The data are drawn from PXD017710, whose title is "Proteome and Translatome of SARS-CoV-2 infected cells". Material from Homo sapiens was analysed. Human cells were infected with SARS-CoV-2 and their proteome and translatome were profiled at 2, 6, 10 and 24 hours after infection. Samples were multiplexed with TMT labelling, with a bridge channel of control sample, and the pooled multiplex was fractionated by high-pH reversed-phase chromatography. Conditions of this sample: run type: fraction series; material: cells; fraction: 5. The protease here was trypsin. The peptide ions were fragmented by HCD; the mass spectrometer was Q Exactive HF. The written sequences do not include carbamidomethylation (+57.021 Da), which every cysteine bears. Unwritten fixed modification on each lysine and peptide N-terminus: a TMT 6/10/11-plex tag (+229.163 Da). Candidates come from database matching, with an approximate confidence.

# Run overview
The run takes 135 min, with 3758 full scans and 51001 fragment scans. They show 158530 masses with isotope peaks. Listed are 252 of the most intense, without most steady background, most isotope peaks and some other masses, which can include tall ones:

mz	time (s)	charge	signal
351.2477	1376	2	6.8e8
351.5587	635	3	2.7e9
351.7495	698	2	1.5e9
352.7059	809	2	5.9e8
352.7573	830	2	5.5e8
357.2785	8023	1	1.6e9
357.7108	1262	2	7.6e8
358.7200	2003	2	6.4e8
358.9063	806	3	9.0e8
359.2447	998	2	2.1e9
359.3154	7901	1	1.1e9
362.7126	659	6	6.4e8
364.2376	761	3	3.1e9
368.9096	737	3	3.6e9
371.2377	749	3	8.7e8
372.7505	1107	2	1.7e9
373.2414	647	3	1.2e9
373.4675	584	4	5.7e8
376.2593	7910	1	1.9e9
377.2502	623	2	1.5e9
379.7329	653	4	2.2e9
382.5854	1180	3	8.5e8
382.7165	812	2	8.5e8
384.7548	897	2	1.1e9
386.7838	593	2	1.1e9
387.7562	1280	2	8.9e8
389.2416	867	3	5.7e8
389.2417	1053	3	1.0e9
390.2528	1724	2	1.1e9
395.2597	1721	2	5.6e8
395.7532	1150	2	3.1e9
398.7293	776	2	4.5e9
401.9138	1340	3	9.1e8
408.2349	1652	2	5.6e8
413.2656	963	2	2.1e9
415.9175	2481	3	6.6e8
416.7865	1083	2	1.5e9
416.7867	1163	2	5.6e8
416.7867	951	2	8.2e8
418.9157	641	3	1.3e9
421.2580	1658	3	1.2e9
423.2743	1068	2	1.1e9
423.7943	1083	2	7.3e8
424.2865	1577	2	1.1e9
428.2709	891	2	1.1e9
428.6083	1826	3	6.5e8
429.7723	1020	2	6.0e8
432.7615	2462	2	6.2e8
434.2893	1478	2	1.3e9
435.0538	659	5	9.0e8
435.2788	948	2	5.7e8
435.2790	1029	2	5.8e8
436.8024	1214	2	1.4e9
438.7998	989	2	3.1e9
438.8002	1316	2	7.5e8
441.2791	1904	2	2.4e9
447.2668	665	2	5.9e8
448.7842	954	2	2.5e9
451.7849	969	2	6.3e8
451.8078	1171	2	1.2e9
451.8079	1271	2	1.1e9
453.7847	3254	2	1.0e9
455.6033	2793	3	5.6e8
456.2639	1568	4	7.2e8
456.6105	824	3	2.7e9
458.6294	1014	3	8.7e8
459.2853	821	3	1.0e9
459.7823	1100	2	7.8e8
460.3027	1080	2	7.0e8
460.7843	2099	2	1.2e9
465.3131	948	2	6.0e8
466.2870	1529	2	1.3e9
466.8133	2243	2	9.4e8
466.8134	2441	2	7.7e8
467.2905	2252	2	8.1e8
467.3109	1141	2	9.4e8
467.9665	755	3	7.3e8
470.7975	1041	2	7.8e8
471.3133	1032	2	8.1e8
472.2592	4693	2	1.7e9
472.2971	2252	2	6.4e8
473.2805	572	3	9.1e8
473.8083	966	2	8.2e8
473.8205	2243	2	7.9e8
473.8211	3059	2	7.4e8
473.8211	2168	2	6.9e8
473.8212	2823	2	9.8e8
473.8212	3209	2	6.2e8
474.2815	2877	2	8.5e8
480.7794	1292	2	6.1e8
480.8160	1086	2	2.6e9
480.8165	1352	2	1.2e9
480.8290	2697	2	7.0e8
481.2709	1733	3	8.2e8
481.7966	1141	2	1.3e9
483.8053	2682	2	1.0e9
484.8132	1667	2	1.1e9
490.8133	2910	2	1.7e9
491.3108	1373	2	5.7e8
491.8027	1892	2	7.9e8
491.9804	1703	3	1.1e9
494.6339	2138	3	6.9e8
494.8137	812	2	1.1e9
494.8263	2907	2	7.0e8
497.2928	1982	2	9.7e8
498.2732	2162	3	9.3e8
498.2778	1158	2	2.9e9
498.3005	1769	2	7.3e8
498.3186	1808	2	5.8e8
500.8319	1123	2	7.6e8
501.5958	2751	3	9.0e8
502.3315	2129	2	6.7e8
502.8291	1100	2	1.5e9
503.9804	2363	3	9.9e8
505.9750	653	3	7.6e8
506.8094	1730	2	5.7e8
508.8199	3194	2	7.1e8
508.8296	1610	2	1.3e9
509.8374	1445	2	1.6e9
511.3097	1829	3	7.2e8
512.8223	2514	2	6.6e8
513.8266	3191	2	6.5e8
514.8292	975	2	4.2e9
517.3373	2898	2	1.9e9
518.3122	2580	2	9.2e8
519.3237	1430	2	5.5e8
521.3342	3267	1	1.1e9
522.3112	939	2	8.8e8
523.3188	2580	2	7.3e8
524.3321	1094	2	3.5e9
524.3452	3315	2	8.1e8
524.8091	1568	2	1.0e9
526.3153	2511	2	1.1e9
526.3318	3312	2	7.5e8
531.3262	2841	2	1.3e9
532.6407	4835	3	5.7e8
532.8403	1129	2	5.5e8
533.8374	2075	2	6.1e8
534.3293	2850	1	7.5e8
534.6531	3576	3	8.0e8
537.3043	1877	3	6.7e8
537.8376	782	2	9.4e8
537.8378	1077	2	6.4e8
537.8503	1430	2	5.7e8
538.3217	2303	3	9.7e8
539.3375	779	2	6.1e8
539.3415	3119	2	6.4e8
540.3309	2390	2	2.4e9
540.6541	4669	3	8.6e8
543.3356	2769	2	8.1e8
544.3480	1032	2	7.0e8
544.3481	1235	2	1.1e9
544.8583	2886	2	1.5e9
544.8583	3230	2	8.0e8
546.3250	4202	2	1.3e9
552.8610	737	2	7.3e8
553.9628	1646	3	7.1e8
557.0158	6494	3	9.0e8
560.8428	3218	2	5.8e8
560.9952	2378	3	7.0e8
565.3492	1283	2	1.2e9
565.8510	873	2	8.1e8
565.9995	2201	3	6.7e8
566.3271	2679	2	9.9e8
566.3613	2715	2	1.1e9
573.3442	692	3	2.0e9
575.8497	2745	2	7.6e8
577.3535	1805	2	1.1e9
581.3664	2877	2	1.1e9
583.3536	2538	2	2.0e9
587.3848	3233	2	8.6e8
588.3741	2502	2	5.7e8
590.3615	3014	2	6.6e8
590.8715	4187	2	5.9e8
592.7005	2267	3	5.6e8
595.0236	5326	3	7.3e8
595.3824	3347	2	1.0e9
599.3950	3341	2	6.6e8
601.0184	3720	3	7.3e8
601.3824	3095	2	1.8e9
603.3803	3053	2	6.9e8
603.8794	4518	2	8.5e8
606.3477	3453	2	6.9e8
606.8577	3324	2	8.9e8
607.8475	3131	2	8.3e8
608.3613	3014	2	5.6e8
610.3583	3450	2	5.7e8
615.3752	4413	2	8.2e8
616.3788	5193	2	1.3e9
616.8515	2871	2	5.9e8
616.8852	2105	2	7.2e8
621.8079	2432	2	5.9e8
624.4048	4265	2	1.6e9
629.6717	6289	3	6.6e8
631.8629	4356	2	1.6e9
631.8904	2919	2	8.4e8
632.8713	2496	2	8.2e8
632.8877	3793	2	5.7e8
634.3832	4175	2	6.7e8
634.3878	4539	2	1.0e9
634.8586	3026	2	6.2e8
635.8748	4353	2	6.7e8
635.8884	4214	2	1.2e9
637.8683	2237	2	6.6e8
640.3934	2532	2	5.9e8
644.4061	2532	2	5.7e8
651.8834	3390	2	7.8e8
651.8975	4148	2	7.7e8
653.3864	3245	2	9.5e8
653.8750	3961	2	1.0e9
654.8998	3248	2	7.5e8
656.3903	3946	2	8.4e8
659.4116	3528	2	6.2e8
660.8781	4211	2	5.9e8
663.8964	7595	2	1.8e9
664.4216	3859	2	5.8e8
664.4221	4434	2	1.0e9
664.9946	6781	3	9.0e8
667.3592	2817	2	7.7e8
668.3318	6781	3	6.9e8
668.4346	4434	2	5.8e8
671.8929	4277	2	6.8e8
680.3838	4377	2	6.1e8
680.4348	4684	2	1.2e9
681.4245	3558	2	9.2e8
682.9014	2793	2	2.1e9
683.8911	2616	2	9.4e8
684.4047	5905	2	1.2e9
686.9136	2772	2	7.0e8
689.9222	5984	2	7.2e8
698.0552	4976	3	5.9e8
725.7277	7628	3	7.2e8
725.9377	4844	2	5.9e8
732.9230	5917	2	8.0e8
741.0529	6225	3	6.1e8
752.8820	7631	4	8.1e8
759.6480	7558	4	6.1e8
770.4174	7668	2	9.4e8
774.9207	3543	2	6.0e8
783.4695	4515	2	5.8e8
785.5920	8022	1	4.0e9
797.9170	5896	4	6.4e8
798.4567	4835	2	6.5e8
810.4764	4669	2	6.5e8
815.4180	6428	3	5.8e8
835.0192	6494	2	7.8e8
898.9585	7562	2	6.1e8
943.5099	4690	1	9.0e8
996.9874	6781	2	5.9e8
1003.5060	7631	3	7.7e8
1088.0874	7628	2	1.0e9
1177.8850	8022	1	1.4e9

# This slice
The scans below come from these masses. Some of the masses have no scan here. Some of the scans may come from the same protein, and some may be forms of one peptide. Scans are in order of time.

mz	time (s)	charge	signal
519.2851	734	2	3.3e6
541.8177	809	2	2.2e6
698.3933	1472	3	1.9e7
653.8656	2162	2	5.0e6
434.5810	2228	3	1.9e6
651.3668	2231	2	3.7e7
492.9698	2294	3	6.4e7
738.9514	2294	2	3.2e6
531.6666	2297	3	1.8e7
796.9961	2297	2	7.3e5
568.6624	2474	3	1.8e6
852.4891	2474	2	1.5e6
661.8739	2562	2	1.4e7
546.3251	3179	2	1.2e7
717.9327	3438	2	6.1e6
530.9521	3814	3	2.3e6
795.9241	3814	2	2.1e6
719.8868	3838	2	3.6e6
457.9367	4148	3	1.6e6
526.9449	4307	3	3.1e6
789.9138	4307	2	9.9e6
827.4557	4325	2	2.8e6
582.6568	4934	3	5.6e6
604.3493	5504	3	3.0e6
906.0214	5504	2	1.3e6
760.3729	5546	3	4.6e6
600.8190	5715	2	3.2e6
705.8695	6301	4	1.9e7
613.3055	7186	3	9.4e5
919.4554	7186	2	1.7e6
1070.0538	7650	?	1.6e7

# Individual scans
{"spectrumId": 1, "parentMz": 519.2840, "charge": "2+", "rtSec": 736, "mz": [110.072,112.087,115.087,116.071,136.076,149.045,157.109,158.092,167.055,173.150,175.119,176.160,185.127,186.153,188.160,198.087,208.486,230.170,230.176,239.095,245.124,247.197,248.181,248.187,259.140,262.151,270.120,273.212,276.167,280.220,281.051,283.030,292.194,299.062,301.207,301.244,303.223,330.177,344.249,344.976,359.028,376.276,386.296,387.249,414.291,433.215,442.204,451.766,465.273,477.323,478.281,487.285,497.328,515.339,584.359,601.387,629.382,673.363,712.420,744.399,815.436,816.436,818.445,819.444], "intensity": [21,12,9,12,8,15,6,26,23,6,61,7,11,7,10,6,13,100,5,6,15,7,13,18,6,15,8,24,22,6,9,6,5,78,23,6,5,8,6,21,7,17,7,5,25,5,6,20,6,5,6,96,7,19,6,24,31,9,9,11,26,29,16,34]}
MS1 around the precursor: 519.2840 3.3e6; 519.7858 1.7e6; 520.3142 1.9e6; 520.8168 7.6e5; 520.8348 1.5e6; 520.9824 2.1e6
Likeliest peptide: ALTNM[+15.9949]SR
Match probability: 99%
From: Polymerase delta-interacting protein 3 (POLDIP3, Q9BY77)
Explained peaks: y1 = 175.119, y2 = 262.151, b1 = 301.207, b2 = 414.291, b3 = 515.339, b4 = 629.382, y1-H2O = 157.109, y1-NH3 = 158.092, y2-NH3 = 245.124, y6-CH4SO = 673.363, b3-H2O = 497.328, b5-CH4SO = 712.420, a1 = 273.212, a2 = 386.296, a4 = 601.387, p-CH4SO²⁺ = 487.285, immonium R-NH3 = 112.087, intact tag = 230.170

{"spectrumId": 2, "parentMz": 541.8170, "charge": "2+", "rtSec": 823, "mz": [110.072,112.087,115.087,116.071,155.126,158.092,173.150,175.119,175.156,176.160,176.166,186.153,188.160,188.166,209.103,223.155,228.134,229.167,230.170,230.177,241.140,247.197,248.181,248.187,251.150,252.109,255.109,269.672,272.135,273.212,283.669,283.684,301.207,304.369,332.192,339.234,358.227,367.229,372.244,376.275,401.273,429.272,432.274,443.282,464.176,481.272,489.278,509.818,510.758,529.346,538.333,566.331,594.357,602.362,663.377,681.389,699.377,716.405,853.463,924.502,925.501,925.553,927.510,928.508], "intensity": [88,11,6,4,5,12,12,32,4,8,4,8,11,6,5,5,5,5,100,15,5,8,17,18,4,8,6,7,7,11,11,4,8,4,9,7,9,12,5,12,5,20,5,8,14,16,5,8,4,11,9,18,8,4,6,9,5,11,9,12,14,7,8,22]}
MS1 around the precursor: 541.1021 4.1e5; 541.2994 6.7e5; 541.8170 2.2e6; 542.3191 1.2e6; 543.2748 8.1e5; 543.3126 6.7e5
Likeliest peptide: HNLSLNR
Match probability: 99%
From: Forkhead box protein K1 (FOXK1, P85037) (or a close relative)
Explained peaks: y1 = 175.119, y4 = 489.278, y5 = 602.362, y6 = 716.405, b1 = 367.229, b2 = 481.272, b3 = 594.357, b4 = 681.389, y1-NH3 = 158.092, y2-NH3 = 272.135, y6-NH3 = 699.377, b4-H2O = 663.377, b4-H2O²⁺ = 332.192, a1 = 339.234, immonium H = 110.072, immonium R-NH3 = 112.087, intact tag = 230.170

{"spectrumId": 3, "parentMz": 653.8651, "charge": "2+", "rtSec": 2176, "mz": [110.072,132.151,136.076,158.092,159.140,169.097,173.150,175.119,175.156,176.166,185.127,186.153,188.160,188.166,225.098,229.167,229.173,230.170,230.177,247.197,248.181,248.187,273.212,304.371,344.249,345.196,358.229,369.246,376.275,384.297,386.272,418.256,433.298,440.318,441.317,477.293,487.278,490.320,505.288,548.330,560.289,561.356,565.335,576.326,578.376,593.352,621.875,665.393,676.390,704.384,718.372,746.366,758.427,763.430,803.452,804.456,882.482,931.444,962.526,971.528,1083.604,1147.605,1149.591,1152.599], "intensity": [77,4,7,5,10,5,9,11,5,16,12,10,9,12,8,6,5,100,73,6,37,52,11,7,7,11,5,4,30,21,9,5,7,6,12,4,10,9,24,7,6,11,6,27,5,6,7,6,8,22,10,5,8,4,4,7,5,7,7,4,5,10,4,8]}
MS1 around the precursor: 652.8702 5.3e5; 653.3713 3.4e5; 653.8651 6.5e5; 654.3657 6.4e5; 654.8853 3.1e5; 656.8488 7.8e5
Likeliest peptide: DGTGWANK
Match probability: 90%
From: Protein PRRC2B (PRRC2B, Q5JSZ5)
Explained peaks: y1 = 376.275, y2 = 490.320, y3 = 561.356, y5 = 804.456, y7 = 962.526, b1 = 345.196, b4 = 560.289, b5 = 746.366, b7 = 931.444, a5 = 718.372, intact tag = 230.170

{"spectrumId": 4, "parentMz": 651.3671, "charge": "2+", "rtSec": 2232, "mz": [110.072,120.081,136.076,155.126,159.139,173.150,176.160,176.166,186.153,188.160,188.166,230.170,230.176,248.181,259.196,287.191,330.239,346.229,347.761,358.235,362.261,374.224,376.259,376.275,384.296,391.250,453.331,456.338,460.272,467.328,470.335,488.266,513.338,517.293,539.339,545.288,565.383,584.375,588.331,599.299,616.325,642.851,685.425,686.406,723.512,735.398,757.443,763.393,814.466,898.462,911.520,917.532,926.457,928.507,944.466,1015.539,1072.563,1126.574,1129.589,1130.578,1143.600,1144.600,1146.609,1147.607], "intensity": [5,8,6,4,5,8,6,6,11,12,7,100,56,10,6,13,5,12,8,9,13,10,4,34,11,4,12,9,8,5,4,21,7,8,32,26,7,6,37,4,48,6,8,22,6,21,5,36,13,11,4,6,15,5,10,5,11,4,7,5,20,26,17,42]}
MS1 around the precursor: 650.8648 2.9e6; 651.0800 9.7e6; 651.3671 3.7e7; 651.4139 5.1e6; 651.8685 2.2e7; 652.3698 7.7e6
Likeliest peptide: GSNGAFYK
Match probability: 99%
From: RNA-binding protein FXR1 (FXR1, P51114) (or a close relative)
Explained peaks: y1 = 376.275, y2 = 539.339, y3 = 686.406, y4 = 757.443, y5 = 814.466, y6 = 928.507, y7 = 1015.539, b1 = 287.191, b2 = 374.224, b3 = 488.266, b4 = 545.288, b5 = 616.325, b6 = 763.393, b7 = 926.457, b5-NH3 = 599.299, a1 = 259.196, a2 = 346.229, a3 = 460.272, a4 = 517.293, a5 = 588.331, a6 = 735.398, a7 = 898.462, p-NH3²⁺ = 642.851, immonium F = 120.081, immonium Y = 136.076, intact tag = 230.170

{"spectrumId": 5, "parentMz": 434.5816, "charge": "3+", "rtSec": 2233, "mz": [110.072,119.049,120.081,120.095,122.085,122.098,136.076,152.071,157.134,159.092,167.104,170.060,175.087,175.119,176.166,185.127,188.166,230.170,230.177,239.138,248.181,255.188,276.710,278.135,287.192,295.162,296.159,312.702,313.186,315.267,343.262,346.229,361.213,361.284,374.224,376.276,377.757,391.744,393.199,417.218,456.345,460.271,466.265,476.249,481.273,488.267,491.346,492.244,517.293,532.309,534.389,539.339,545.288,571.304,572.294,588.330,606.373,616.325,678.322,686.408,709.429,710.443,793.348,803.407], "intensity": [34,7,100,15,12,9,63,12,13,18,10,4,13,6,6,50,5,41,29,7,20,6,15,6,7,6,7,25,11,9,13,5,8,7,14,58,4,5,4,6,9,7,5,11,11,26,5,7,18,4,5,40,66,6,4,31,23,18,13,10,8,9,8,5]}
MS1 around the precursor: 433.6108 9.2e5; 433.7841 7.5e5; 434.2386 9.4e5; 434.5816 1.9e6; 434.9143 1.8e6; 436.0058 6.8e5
Same neutral mass as scan 4, in a different charge state and at about the same time. The peaks in common include that scan's b1, b2, b3, b4, b5, y1, y2 and y3.
Likeliest peptide: GSNGAFYK
Match probability: 99%
From: RNA-binding protein FXR1 (FXR1, P51114) (or a close relative)
Explained peaks: y1 = 376.276, y2 = 539.339, y3 = 686.408, b1 = 287.192, b2 = 374.224, b3 = 488.267, b4 = 545.288, b5 = 616.325, a2 = 346.229, a3 = 460.271, a4 = 517.293, a5 = 588.330, immonium F = 120.081, immonium Y = 136.076, intact tag = 230.170

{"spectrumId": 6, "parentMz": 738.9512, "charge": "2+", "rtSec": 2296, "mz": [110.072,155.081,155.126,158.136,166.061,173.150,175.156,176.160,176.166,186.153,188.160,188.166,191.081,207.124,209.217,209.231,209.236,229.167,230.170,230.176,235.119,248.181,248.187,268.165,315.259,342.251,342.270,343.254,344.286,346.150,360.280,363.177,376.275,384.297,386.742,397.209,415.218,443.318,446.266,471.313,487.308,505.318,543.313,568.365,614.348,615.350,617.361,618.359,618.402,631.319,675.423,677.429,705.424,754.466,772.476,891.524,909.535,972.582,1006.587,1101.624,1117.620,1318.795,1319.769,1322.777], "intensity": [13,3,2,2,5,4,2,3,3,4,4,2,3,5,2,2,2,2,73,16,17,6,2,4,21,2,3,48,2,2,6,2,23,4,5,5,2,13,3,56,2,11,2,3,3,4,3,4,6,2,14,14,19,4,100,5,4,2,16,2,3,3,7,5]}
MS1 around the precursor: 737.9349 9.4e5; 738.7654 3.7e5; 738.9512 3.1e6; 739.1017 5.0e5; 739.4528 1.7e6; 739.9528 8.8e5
Likeliest peptide: LQPHPGLEK
Match probability: 99%
From: Malectin (MLEC, Q14165)
Explained peaks: y1 = 376.275, y2 = 505.318, y3 = 618.402, y4 = 675.423, y5 = 772.476, y5²⁺ = 386.742, y6 = 909.535, y7 = 1006.587, b1 = 343.254, b2 = 471.313, b3 = 568.365, b4 = 705.424, b7 = 972.582, b8 = 1101.624, y2-H2O = 487.308, y5-H2O = 754.466, y6-H2O = 891.524, y6-H2O²⁺ = 446.266, y8-NH3 = 1117.620, a1 = 315.259, a2 = 443.318, a4 = 677.429, internal-PG = 155.081, internal-PH-CO = 207.124, internal-PH = 235.119, internal-PGL = 268.165, internal-QPH = 363.177, internal-PGLE = 397.209, internal-PHPGLE = 631.319, immonium H = 110.072, intact tag = 230.170

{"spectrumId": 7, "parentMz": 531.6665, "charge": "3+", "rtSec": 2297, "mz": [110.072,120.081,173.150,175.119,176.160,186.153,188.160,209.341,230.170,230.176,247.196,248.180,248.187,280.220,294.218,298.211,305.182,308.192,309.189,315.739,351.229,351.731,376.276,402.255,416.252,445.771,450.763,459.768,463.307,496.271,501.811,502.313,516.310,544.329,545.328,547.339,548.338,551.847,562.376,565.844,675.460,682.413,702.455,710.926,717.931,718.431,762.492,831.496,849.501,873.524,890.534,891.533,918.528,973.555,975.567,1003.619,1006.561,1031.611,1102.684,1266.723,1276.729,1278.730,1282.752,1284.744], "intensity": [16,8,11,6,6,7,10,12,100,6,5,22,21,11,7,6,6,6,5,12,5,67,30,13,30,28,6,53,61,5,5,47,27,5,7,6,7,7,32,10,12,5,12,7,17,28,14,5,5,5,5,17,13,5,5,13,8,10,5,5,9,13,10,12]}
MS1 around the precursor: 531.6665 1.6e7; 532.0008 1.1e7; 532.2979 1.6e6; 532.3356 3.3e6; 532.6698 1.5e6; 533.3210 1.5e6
Likeliest peptide: KDESLVSK
Match probability: 99%
From: Nucleoporin NUP35 (NUP35, Q8NFH5)
Explained peaks: y1 = 376.276, y2 = 463.307, y3 = 562.376, y4 = 675.460, y5 = 762.492, y6 = 891.533, y7 = 1006.561, b1²⁺ = 294.218, b2 = 702.455, b2²⁺ = 351.731, b3 = 831.496, b3²⁺ = 416.252, b4 = 918.528, b4²⁺ = 459.768, b5 = 1031.611, b5²⁺ = 516.310, b6²⁺ = 565.844, y6-H2O = 873.524, b4-H2O²⁺ = 450.763, a4 = 890.534, a5 = 1003.619, intact tag = 230.170

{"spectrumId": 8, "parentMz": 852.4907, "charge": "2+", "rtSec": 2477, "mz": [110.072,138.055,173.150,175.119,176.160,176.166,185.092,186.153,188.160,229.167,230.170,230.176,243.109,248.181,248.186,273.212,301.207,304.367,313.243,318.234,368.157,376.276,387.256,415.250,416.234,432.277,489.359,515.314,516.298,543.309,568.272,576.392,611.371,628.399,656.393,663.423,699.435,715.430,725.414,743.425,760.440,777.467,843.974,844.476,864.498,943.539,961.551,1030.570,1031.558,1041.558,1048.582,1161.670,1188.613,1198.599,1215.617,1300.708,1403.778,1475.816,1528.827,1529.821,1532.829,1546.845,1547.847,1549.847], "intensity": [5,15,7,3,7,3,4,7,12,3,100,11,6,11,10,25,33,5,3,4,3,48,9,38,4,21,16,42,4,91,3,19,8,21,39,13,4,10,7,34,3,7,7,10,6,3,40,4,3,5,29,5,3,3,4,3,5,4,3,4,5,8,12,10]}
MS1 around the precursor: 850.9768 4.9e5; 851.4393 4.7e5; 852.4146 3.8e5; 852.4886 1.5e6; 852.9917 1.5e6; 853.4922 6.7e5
Likeliest peptide: ANQISPSNSSLK
Match probability: 99%
From: B-cell CLL/lymphoma 9-like protein (BCL9L, Q86UU0)
Explained peaks: y1 = 376.276, y2 = 489.359, y3 = 576.392, y4 = 663.423, y5 = 777.467, y6 = 864.498, y7 = 961.551, y8 = 1048.582, y9 = 1161.670, y11 = 1403.778, b1 = 301.207, b2 = 415.250, b3 = 543.309, b4 = 656.393, b5 = 743.425, b8 = 1041.558, b10 = 1215.617, y5-NH3 = 760.440, y7-H2O = 943.539, y8-H2O = 1030.570, y8-NH3 = 1031.558, b5-H2O = 725.414, b10-NH3 = 1198.599, a1 = 273.212, a2 = 387.256, a3 = 515.314, a4 = 628.399, a5 = 715.430, p-NH3²⁺ = 843.974, internal-SP = 185.092, internal-NQ = 243.109, intact tag = 230.170, p-NH3²⁺+i = 844.476

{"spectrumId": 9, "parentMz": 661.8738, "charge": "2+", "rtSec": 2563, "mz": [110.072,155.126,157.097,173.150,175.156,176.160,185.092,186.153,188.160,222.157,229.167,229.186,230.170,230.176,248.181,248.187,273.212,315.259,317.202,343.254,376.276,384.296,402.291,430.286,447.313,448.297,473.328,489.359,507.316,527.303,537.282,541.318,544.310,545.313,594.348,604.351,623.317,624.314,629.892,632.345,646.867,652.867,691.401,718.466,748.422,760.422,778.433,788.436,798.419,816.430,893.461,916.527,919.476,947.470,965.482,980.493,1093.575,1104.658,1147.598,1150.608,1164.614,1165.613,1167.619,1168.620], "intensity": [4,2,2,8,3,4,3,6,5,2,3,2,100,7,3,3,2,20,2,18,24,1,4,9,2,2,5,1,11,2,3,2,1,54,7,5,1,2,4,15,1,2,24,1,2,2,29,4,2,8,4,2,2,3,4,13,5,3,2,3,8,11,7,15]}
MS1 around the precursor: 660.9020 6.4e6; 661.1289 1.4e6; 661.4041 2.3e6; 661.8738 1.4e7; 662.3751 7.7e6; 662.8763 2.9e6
Likeliest peptide: LSDSPSMK
Match probability: 99%
From: Polymerase delta-interacting protein 3 (POLDIP3, Q9BY77)
Explained peaks: y1 = 376.276, y2 = 507.316, y3 = 594.348, y4 = 691.401, y5 = 778.433, y6 = 893.461, y7 = 980.493, b1 = 343.254, b2 = 430.286, b3 = 545.313, b4 = 632.345, b6 = 816.430, b7 = 947.470, y5-H2O = 760.422, b3-H2O = 527.303, b6-H2O = 798.419, a1 = 315.259, a2 = 402.291, a4 = 604.351, a6 = 788.436, a7 = 919.476, p-H2O²⁺ = 652.867, internal-SP-CO = 157.097, internal-SP = 185.092, intact tag = 230.170

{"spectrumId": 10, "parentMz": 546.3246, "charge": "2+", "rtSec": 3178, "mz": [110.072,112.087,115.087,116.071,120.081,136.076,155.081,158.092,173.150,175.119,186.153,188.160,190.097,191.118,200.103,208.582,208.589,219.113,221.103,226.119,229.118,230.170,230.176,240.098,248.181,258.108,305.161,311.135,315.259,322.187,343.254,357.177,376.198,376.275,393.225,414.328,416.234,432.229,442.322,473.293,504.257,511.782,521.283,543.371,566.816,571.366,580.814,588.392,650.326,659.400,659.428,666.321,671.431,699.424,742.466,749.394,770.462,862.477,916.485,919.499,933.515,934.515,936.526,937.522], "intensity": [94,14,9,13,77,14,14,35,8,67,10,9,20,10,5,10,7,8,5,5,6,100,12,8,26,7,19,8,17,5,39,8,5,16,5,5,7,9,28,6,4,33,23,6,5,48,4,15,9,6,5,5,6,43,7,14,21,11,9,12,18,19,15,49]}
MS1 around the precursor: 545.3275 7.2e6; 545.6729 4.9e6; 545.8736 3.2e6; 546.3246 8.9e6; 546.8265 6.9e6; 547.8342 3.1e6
Likeliest peptide: LVEQAFR
Match probability: 99%
From: Forkhead box protein K1 (FOXK1, P85037) (or a close relative)
Explained peaks: y1 = 175.119, y2 = 322.187, y3 = 393.225, y4 = 521.283, y5 = 650.326, y6 = 749.394, b1 = 343.254, b2 = 442.322, b3 = 571.366, b4 = 699.424, b5 = 770.462, y1-NH3 = 158.092, y2-NH3 = 305.161, y3-NH3 = 376.198, y4-NH3 = 504.257, a1 = 315.259, a2 = 414.328, a3 = 543.371, a4 = 671.431, a5 = 742.466, internal-AF-CO = 191.118, internal-QA = 200.103, internal-AF = 219.113, internal-VE = 229.118, internal-EQ-H2O = 240.098, internal-EQ = 258.108, internal-VEQ = 357.177, immonium R-NH3 = 112.087, immonium F = 120.081, intact tag = 230.170

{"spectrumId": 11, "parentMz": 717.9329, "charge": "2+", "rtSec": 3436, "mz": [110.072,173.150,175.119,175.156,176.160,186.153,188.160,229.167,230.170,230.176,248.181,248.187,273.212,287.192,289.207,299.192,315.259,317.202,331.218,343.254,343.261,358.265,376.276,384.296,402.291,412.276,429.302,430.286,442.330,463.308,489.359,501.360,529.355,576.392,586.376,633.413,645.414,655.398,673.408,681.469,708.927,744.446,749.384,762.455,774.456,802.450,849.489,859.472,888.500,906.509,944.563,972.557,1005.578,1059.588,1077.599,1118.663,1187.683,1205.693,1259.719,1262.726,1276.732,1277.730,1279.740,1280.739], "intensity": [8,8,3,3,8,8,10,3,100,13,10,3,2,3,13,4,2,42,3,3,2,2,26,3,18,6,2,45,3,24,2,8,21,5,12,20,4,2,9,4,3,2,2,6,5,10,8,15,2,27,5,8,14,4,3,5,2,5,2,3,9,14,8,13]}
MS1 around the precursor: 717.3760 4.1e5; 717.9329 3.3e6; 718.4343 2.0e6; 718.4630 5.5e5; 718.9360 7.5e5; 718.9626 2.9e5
Likeliest peptide: SLVGSEGLSK
Match probability: 99%
From: B-cell CLL/lymphoma 9-like protein (BCL9L, Q86UU0)
Explained peaks: y1 = 376.276, y2 = 463.308, y3 = 576.392, y4 = 633.413, y5 = 762.455, y6 = 849.489, y7 = 906.509, y8 = 1005.578, y9 = 1118.663, b1 = 317.202, b2 = 430.286, b3 = 529.355, b4 = 586.376, b5 = 673.408, b6 = 802.450, b7 = 859.472, b8 = 972.557, b9 = 1059.588, y1-H2O = 358.265, y5-H2O = 744.446, y7-H2O = 888.500, b2-H2O = 412.276, b5-H2O = 655.398, a1 = 289.207, a2 = 402.291, a3 = 501.360, a5 = 645.414, a6 = 774.456, a8 = 944.563, p-H2O²⁺ = 708.927, intact tag = 230.170

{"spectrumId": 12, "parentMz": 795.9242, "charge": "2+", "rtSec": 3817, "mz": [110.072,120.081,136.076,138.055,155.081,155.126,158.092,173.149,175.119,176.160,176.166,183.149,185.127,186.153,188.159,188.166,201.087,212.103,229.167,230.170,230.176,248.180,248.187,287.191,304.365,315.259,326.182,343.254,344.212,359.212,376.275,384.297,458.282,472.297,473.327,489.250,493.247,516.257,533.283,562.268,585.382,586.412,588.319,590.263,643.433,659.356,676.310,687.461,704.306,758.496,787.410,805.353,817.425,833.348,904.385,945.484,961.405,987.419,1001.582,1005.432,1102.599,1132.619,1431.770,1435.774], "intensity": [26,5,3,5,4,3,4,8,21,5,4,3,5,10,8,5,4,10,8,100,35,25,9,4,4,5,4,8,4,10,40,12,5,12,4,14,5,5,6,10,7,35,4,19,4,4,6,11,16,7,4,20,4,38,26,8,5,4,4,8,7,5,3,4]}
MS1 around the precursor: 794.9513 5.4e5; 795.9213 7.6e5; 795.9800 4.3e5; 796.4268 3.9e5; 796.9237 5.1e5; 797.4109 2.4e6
Likeliest peptide: GSDVASAQLPNFR
Match probability: 85%
From: 28S rRNA (uridine-N(3))-methyltransferase (SPOUT1, Q5T280)
Explained peaks: y1 = 175.119, y4 = 533.283, y10 = 1102.599, b1 = 287.191, b3 = 489.250, b4 = 588.319, b5 = 659.356, b7 = 817.425, b8 = 945.484, y1-NH3 = 158.092, y4-NH3 = 516.257, p-NH3²⁺ = 787.410, immonium F = 120.081, intact tag = 230.170

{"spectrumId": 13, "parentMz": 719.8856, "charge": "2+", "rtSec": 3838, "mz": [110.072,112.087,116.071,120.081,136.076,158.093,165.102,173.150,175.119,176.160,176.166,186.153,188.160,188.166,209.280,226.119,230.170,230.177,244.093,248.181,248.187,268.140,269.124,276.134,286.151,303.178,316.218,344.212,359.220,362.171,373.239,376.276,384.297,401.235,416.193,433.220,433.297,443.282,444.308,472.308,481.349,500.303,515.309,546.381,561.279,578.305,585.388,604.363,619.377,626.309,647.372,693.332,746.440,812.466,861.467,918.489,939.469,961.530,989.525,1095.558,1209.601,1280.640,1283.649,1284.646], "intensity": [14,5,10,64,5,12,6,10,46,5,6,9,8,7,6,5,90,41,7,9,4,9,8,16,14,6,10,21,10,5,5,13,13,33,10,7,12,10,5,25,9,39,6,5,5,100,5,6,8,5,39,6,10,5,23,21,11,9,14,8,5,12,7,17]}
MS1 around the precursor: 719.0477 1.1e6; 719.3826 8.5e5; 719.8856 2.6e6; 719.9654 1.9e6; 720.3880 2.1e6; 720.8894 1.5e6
Likeliest peptide: NGVFVDGAFQR
Match probability: 99%
From: Forkhead box protein K1 (FOXK1, P85037)
Explained peaks: y1 = 175.119, y2 = 303.178, y5 = 578.305, y6 = 693.332, y8 = 939.469, y10 = 1095.558, b1 = 344.212, b2 = 401.235, b3 = 500.303, b4 = 647.372, b5 = 746.440, b6 = 861.467, b7 = 918.489, b8 = 989.525, y1-NH3 = 158.093, y2-NH3 = 286.151, y3-NH3 = 433.220, y5-NH3 = 561.279, a1 = 316.218, a2 = 373.239, a3 = 472.308, a4 = 619.377, a8 = 961.530, internal-DGA = 244.093, internal-FQ = 276.134, internal-FVD = 362.171, immonium R-NH3 = 112.087, immonium F = 120.081, intact tag = 230.170

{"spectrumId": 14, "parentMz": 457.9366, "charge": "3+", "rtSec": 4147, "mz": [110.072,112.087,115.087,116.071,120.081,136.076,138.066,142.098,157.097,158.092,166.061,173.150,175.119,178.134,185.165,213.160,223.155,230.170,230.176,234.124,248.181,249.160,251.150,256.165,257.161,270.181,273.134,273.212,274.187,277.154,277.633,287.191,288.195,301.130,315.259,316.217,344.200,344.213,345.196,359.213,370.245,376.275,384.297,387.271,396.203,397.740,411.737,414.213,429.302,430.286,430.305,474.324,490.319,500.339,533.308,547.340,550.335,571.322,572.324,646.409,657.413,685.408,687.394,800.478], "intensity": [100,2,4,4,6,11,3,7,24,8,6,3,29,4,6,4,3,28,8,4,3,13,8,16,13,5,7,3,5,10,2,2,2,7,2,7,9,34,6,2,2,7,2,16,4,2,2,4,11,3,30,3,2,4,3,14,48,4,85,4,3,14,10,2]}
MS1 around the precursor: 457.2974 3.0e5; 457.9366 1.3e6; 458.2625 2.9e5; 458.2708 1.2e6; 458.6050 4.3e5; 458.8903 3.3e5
Likeliest peptide: NIDLHYIVR
Match probability: 99%
From: E3 ubiquitin-protein ligase MARCHF6 (MARCHF6, O60337)
Explained peaks: y1 = 175.119, y2 = 274.187, y3 = 387.271, y4 = 550.335, y5 = 687.394, y5²⁺ = 344.200, y6 = 800.478, b1 = 344.213, b3 = 572.324, b4 = 685.408, b5²⁺ = 411.737, y1-NH3 = 158.092, y2-NH3 = 257.161, y3-NH3 = 370.245, y4-NH3 = 533.308, a1 = 316.217, a2 = 429.302, a4 = 657.413, internal-IV-CO = 185.165, internal-IV = 213.160, internal-LH-CO = 223.155, internal-YI-CO = 249.160, internal-LH = 251.150, internal-HY-CO = 273.134, internal-YI = 277.154, internal-HY = 301.130, internal-LHY = 414.213, immonium H = 110.072, immonium R-NH3 = 112.087, immonium Y = 136.076, intact tag = 230.170

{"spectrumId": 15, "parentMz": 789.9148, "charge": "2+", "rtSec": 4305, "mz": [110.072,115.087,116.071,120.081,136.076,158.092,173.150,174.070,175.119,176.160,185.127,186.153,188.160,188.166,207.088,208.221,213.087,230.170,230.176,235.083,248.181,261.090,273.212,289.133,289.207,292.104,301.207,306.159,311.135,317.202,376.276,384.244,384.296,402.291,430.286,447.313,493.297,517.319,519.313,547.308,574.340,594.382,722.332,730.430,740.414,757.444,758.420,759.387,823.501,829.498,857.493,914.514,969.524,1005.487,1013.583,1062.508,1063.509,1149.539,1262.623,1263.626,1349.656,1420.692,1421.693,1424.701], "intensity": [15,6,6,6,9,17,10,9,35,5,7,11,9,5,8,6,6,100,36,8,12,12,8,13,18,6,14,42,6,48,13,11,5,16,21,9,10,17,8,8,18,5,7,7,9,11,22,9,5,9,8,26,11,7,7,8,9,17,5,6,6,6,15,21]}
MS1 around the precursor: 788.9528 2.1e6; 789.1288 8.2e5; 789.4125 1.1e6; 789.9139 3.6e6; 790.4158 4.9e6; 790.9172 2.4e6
Likeliest peptide: SISGPSVGVMEMR
Match probability: 99%
From: Nucleoporin NUP35 (NUP35, Q8NFH5)
Explained peaks: y1 = 175.119, y2 = 306.159, y6 = 722.332, y9 = 1005.487, y10 = 1062.508, y11 = 1149.539, y12 = 1262.623, b1 = 317.202, b2 = 430.286, b3 = 517.319, b4 = 574.340, b6 = 758.420, b7 = 857.493, b8 = 914.514, b9 = 1013.583, y1-NH3 = 158.092, y2-NH3 = 289.133, b6-H2O = 740.414, a1 = 289.207, a2 = 402.291, a6 = 730.430, a7 = 829.498, internal-ME = 261.090, intact tag = 230.170, y10+i = 1063.509, y12+i = 1263.626

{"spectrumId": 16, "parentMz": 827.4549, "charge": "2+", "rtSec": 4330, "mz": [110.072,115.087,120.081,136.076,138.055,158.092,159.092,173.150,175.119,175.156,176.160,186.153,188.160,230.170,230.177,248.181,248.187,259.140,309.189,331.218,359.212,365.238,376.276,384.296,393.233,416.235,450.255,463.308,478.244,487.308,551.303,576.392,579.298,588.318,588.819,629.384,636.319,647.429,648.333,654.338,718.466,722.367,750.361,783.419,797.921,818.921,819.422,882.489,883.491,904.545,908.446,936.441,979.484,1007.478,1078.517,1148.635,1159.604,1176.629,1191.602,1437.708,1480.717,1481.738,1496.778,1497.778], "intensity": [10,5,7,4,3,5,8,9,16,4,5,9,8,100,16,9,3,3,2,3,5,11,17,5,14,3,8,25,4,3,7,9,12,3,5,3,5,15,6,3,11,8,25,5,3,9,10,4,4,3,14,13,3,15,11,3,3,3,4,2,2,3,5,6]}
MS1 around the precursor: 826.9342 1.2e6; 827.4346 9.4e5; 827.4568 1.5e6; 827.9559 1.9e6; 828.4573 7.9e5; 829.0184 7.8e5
Likeliest peptide: YGEGNWAAISK
Match probability: 99%
From: Telomeric repeat-binding factor 2 (TERF2, Q15554)
Explained peaks: y1 = 376.276, y2 = 463.308, y3 = 576.392, y4 = 647.429, y5 = 718.466, y6 = 904.545, b1 = 393.233, b2 = 450.255, b3 = 579.298, b4 = 636.319, b5 = 750.361, b6 = 936.441, b7 = 1007.478, b8 = 1078.517, b9 = 1191.602, a1 = 365.238, a3 = 551.303, a5 = 722.367, a6 = 908.446, a7 = 979.484, immonium Y = 136.076, immonium W = 159.092, intact tag = 230.170

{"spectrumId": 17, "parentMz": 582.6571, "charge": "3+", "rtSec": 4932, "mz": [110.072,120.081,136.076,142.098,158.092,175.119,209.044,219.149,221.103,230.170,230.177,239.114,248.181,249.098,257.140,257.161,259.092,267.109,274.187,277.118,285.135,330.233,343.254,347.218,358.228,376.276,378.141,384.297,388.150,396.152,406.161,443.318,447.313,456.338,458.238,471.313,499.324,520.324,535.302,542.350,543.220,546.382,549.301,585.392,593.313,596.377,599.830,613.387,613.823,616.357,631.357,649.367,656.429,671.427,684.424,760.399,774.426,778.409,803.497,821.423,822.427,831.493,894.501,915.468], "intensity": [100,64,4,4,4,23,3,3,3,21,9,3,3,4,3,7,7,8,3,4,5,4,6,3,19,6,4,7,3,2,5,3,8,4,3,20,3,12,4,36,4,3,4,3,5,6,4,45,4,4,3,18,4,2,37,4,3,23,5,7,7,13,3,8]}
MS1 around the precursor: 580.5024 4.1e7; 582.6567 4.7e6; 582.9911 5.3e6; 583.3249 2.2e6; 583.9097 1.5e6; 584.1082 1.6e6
Likeliest peptide: QLAAAFHEEFVVR
Match probability: 99%
From: RNA-binding protein FXR1 (FXR1, P51114)
Explained peaks: y1 = 175.119, y2 = 274.187, y4 = 520.324, y5 = 649.367, y6 = 778.409, y7 = 915.468, y7²⁺ = 458.238, b1 = 358.228, b2 = 471.313, b3 = 542.350, b4 = 613.387, b5 = 684.424, b6 = 831.493, b8²⁺ = 549.301, b9²⁺ = 613.823, y1-NH3 = 158.092, y2-NH3 = 257.161, y5-H2O = 631.357, y6-H2O = 760.399, a1 = 330.233, a2 = 443.318, a4 = 585.392, a5 = 656.429, a6 = 803.497, internal-HE-CO = 239.114, internal-HE-H2O = 249.098, internal-FH-CO = 257.140, internal-EE = 259.092, internal-HE = 267.109, internal-EF = 277.118, internal-FH = 285.135, internal-HEE-H2O = 378.141, internal-EEF-H2O = 388.150, internal-HEE = 396.152, internal-EEF = 406.161, internal-FHEE = 543.220, immonium H = 110.072, immonium F = 120.081, intact tag = 230.170

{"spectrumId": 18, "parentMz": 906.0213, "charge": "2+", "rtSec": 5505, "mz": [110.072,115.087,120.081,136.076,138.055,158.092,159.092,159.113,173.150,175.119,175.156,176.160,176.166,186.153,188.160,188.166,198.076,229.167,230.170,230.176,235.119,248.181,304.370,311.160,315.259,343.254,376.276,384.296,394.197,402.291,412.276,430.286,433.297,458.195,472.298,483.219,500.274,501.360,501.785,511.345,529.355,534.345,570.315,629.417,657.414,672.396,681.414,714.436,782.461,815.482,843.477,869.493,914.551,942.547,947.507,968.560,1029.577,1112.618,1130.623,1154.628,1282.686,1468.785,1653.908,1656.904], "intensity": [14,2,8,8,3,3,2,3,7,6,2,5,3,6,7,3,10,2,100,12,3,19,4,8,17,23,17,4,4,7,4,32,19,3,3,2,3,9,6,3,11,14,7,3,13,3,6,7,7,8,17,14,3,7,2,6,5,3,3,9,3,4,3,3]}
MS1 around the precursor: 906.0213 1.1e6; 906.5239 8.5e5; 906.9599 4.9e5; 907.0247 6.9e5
Likeliest peptide: LSVQGEVSTFTGK
Match probability: 99%
From: Malectin (MLEC, Q14165)
Explained peaks: y1 = 376.276, y2 = 433.297, y3 = 534.345, y4 = 681.414, y5 = 782.461, y6 = 869.493, y7 = 968.560, y9 = 1154.628, y10 = 1282.686, y12 = 1468.785, b1 = 343.254, b2 = 430.286, b3 = 529.355, b4 = 657.414, b5 = 714.436, b6 = 843.477, b7 = 942.547, b8 = 1029.577, b9 = 1130.623, b2-H2O = 412.276, b3-H2O = 511.345, b9-H2O = 1112.618, a1 = 315.259, a2 = 402.291, a3 = 501.360, a4 = 629.417, a6 = 815.482, a7 = 914.551, immonium F = 120.081, intact tag = 230.170

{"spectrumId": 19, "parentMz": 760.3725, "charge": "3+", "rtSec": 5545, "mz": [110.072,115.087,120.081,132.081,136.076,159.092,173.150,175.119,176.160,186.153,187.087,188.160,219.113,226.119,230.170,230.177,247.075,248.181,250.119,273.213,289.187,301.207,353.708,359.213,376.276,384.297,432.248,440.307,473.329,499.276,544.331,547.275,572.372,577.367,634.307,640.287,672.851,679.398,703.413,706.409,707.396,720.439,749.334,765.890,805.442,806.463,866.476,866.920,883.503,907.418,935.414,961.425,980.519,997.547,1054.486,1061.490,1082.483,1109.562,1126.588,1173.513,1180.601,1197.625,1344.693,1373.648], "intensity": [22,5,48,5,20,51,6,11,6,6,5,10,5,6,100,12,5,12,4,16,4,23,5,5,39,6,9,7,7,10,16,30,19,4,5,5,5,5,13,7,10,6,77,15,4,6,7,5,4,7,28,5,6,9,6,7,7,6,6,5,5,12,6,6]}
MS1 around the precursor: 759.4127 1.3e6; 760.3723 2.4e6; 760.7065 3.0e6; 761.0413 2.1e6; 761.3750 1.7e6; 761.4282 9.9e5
Likeliest peptide: AMDSDWFAENYMGRK
Match probability: 99%
From: Trifunctional enzyme subunit beta, mitochondrial (HADHB, P55084)
Explained peaks: y1 = 376.276, y4 = 720.439, y5 = 883.503, y6 = 997.547, y6²⁺ = 499.276, y7 = 1126.588, y8 = 1197.625, y9 = 1344.693, y9²⁺ = 672.851, y10²⁺ = 765.890, y12²⁺ = 866.920, b1 = 301.207, b2 = 432.248, b3 = 547.275, b4 = 634.307, b5 = 749.334, b6 = 935.414, b7 = 1082.483, y3-NH3 = 572.372, y4-NH3 = 703.413, y5-NH3 = 866.476, y6-NH3 = 980.519, y7-NH3 = 1109.562, y8-NH3 = 1180.601, a1 = 273.213, a6 = 907.418, a7 = 1054.486, internal-FA = 219.113, internal-MD = 247.075, immonium F = 120.081, immonium Y = 136.076, immonium W = 159.092, intact tag = 230.170

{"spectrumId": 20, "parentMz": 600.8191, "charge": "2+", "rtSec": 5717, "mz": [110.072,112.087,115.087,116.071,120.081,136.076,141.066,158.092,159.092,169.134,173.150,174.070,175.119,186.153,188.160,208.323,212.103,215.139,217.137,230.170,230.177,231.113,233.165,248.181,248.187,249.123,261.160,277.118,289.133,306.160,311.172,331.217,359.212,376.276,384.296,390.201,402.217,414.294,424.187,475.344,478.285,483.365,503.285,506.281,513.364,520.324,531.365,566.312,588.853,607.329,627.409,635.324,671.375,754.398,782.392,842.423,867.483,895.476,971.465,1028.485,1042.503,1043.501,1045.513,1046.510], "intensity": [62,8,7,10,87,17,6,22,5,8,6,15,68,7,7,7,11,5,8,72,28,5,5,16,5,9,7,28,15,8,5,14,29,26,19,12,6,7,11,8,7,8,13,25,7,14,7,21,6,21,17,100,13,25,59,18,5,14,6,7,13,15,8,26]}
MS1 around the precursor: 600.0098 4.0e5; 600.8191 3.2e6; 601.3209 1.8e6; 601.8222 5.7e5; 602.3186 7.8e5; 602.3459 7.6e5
Likeliest peptide: EFEFLMR
Match probability: 99%
From: Forkhead box protein K1 (FOXK1, P85037)
Explained peaks: y1 = 175.119, y2 = 306.160, y4 = 566.312, y6 = 842.423, b1 = 359.212, b2 = 506.281, b3 = 635.324, b4 = 782.392, b5 = 895.476, y1-NH3 = 158.092, y2-NH3 = 289.133, y3-NH3 = 402.217, a1 = 331.217, a2 = 478.285, a3 = 607.329, a4 = 754.398, a5 = 867.483, internal-FL-CO = 233.165, internal-FE-CO = 249.123, internal-FL = 261.160, internal-FE = 277.118, internal-EFL = 390.201, internal-FEF = 424.187, immonium R-NH3 = 112.087, immonium F = 120.081, intact tag = 230.170

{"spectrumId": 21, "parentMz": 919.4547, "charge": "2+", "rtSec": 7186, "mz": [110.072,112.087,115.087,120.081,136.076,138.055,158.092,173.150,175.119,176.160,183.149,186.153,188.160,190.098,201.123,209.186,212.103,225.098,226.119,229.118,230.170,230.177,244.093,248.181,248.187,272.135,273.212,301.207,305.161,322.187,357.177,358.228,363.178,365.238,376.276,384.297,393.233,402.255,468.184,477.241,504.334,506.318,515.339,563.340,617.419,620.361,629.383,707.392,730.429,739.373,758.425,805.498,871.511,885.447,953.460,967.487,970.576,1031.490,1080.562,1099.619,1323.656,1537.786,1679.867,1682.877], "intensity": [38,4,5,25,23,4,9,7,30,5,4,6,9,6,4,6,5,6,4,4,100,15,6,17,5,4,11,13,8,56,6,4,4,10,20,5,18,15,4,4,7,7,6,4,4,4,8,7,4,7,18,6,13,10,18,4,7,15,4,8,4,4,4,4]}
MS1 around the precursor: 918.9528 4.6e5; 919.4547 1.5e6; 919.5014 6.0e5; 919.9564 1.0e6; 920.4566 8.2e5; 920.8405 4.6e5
Likeliest peptide: YLGGSMDLSTFDFR
Match probability: 99%
From: Methyl-CpG-binding domain protein 3 (MBD3, O95983)
Explained peaks: y1 = 175.119, y2 = 322.187, y7 = 885.447, b1 = 393.233, b2 = 506.318, b3 = 563.340, b4 = 620.361, b5 = 707.392, b7 = 953.460, y1-NH3 = 158.092, y2-NH3 = 305.161, a1 = 365.238, immonium R-NH3 = 112.087, immonium F = 120.081, immonium Y = 136.076, intact tag = 230.170
Probable co-eluting peptide: ATLNELVEYVSTNR (2+, m/z 919.50): b2 = 402.255, y4 = 477.241, b3 = 515.339, b4 = 629.383, y6 = 739.373, b5 = 758.425, b6 = 871.511, y8 = 967.487, b7 = 970.576, y9 = 1080.562, b8 = 1099.619, y11 = 1323.656, y13 = 1537.786

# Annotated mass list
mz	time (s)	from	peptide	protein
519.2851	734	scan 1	ALTNM[+15.9949]SR	POLDIP3
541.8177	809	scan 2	HNLSLNR	FOXK1 (or a close relative)
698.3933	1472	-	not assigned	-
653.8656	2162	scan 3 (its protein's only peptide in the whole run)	DGTGWANK	PRRC2B (rests on one peptide)
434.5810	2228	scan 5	GSNGAFYK	FXR1 (or a close relative)
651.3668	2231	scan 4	GSNGAFYK	FXR1 (or a close relative)
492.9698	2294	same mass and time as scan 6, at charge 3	LQPHPGLEK	MLEC
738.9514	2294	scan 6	LQPHPGLEK	MLEC
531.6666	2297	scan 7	KDESLVSK	NUP35
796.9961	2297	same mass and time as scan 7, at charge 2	KDESLVSK	NUP35
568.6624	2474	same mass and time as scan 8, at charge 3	ANQISPSNSSLK	BCL9L
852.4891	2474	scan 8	ANQISPSNSSLK	BCL9L
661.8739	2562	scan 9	LSDSPSMK	POLDIP3
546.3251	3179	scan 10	LVEQAFR	FOXK1 (or a close relative)
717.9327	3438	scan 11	SLVGSEGLSK	BCL9L
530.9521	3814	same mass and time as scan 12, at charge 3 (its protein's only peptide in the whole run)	GSDVASAQLPNFR	SPOUT1 (rests on one peptide)
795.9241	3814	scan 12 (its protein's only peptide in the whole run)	GSDVASAQLPNFR	SPOUT1 (rests on one peptide)
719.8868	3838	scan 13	NGVFVDGAFQR	FOXK1
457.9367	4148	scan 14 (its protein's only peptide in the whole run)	NIDLHYIVR	MARCHF6 (rests on one peptide)
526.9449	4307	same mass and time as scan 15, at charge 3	SISGPSVGVMEMR	NUP35
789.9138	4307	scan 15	SISGPSVGVMEMR	NUP35
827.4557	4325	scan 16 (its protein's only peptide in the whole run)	YGEGNWAAISK	TERF2 (rests on one peptide)
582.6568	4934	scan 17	QLAAAFHEEFVVR	FXR1
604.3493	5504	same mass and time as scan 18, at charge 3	LSVQGEVSTFTGK	MLEC
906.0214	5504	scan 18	LSVQGEVSTFTGK	MLEC
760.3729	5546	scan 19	AMDSDWFAENYMGRK	HADHB
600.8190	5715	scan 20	EFEFLMR	FOXK1
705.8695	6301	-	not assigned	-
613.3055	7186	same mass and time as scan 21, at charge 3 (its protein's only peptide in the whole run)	YLGGSMDLSTFDFR	MBD3 (rests on one peptide)
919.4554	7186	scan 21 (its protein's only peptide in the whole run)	YLGGSMDLSTFDFR	MBD3 (rests on one peptide)
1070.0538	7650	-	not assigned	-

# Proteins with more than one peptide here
- Scans 1 and 9: 2 peptides of Polymerase delta-interacting protein 3 (POLDIP3, Q9BY77). These scans cover residues 249-255 and 365-372 of its 421 residues.
- Scans 2, 10, 13 and 20: 4 peptides of Forkhead box protein K1 (FOXK1, P85037). These scans cover residues 113-119, 166-176, 355-361 and 389-395 of its 733 residues. 2 of the peptides could also come from a close relative.
- Scans 4, 5 and 17: 2 peptides of RNA-binding protein FXR1 (FXR1, P51114). These scans cover residues 10-17 and 214-226 of its 621 residues. 1 of the peptides could also come from a close relative.
- Scans 6 and 18: 2 peptides of Malectin (MLEC, Q14165). These scans cover residues 178-190 and 221-229 of its 292 residues.
- Scans 7 and 15: 2 peptides of Nucleoporin NUP35 (NUP35, Q8NFH5). These scans cover residues 53-65 and 311-318 of its 326 residues.
- Scans 8 and 11: 2 peptides of B-cell CLL/lymphoma 9-like protein (BCL9L, Q86UU0). These scans cover residues 84-95 and 392-401 of its 1499 residues.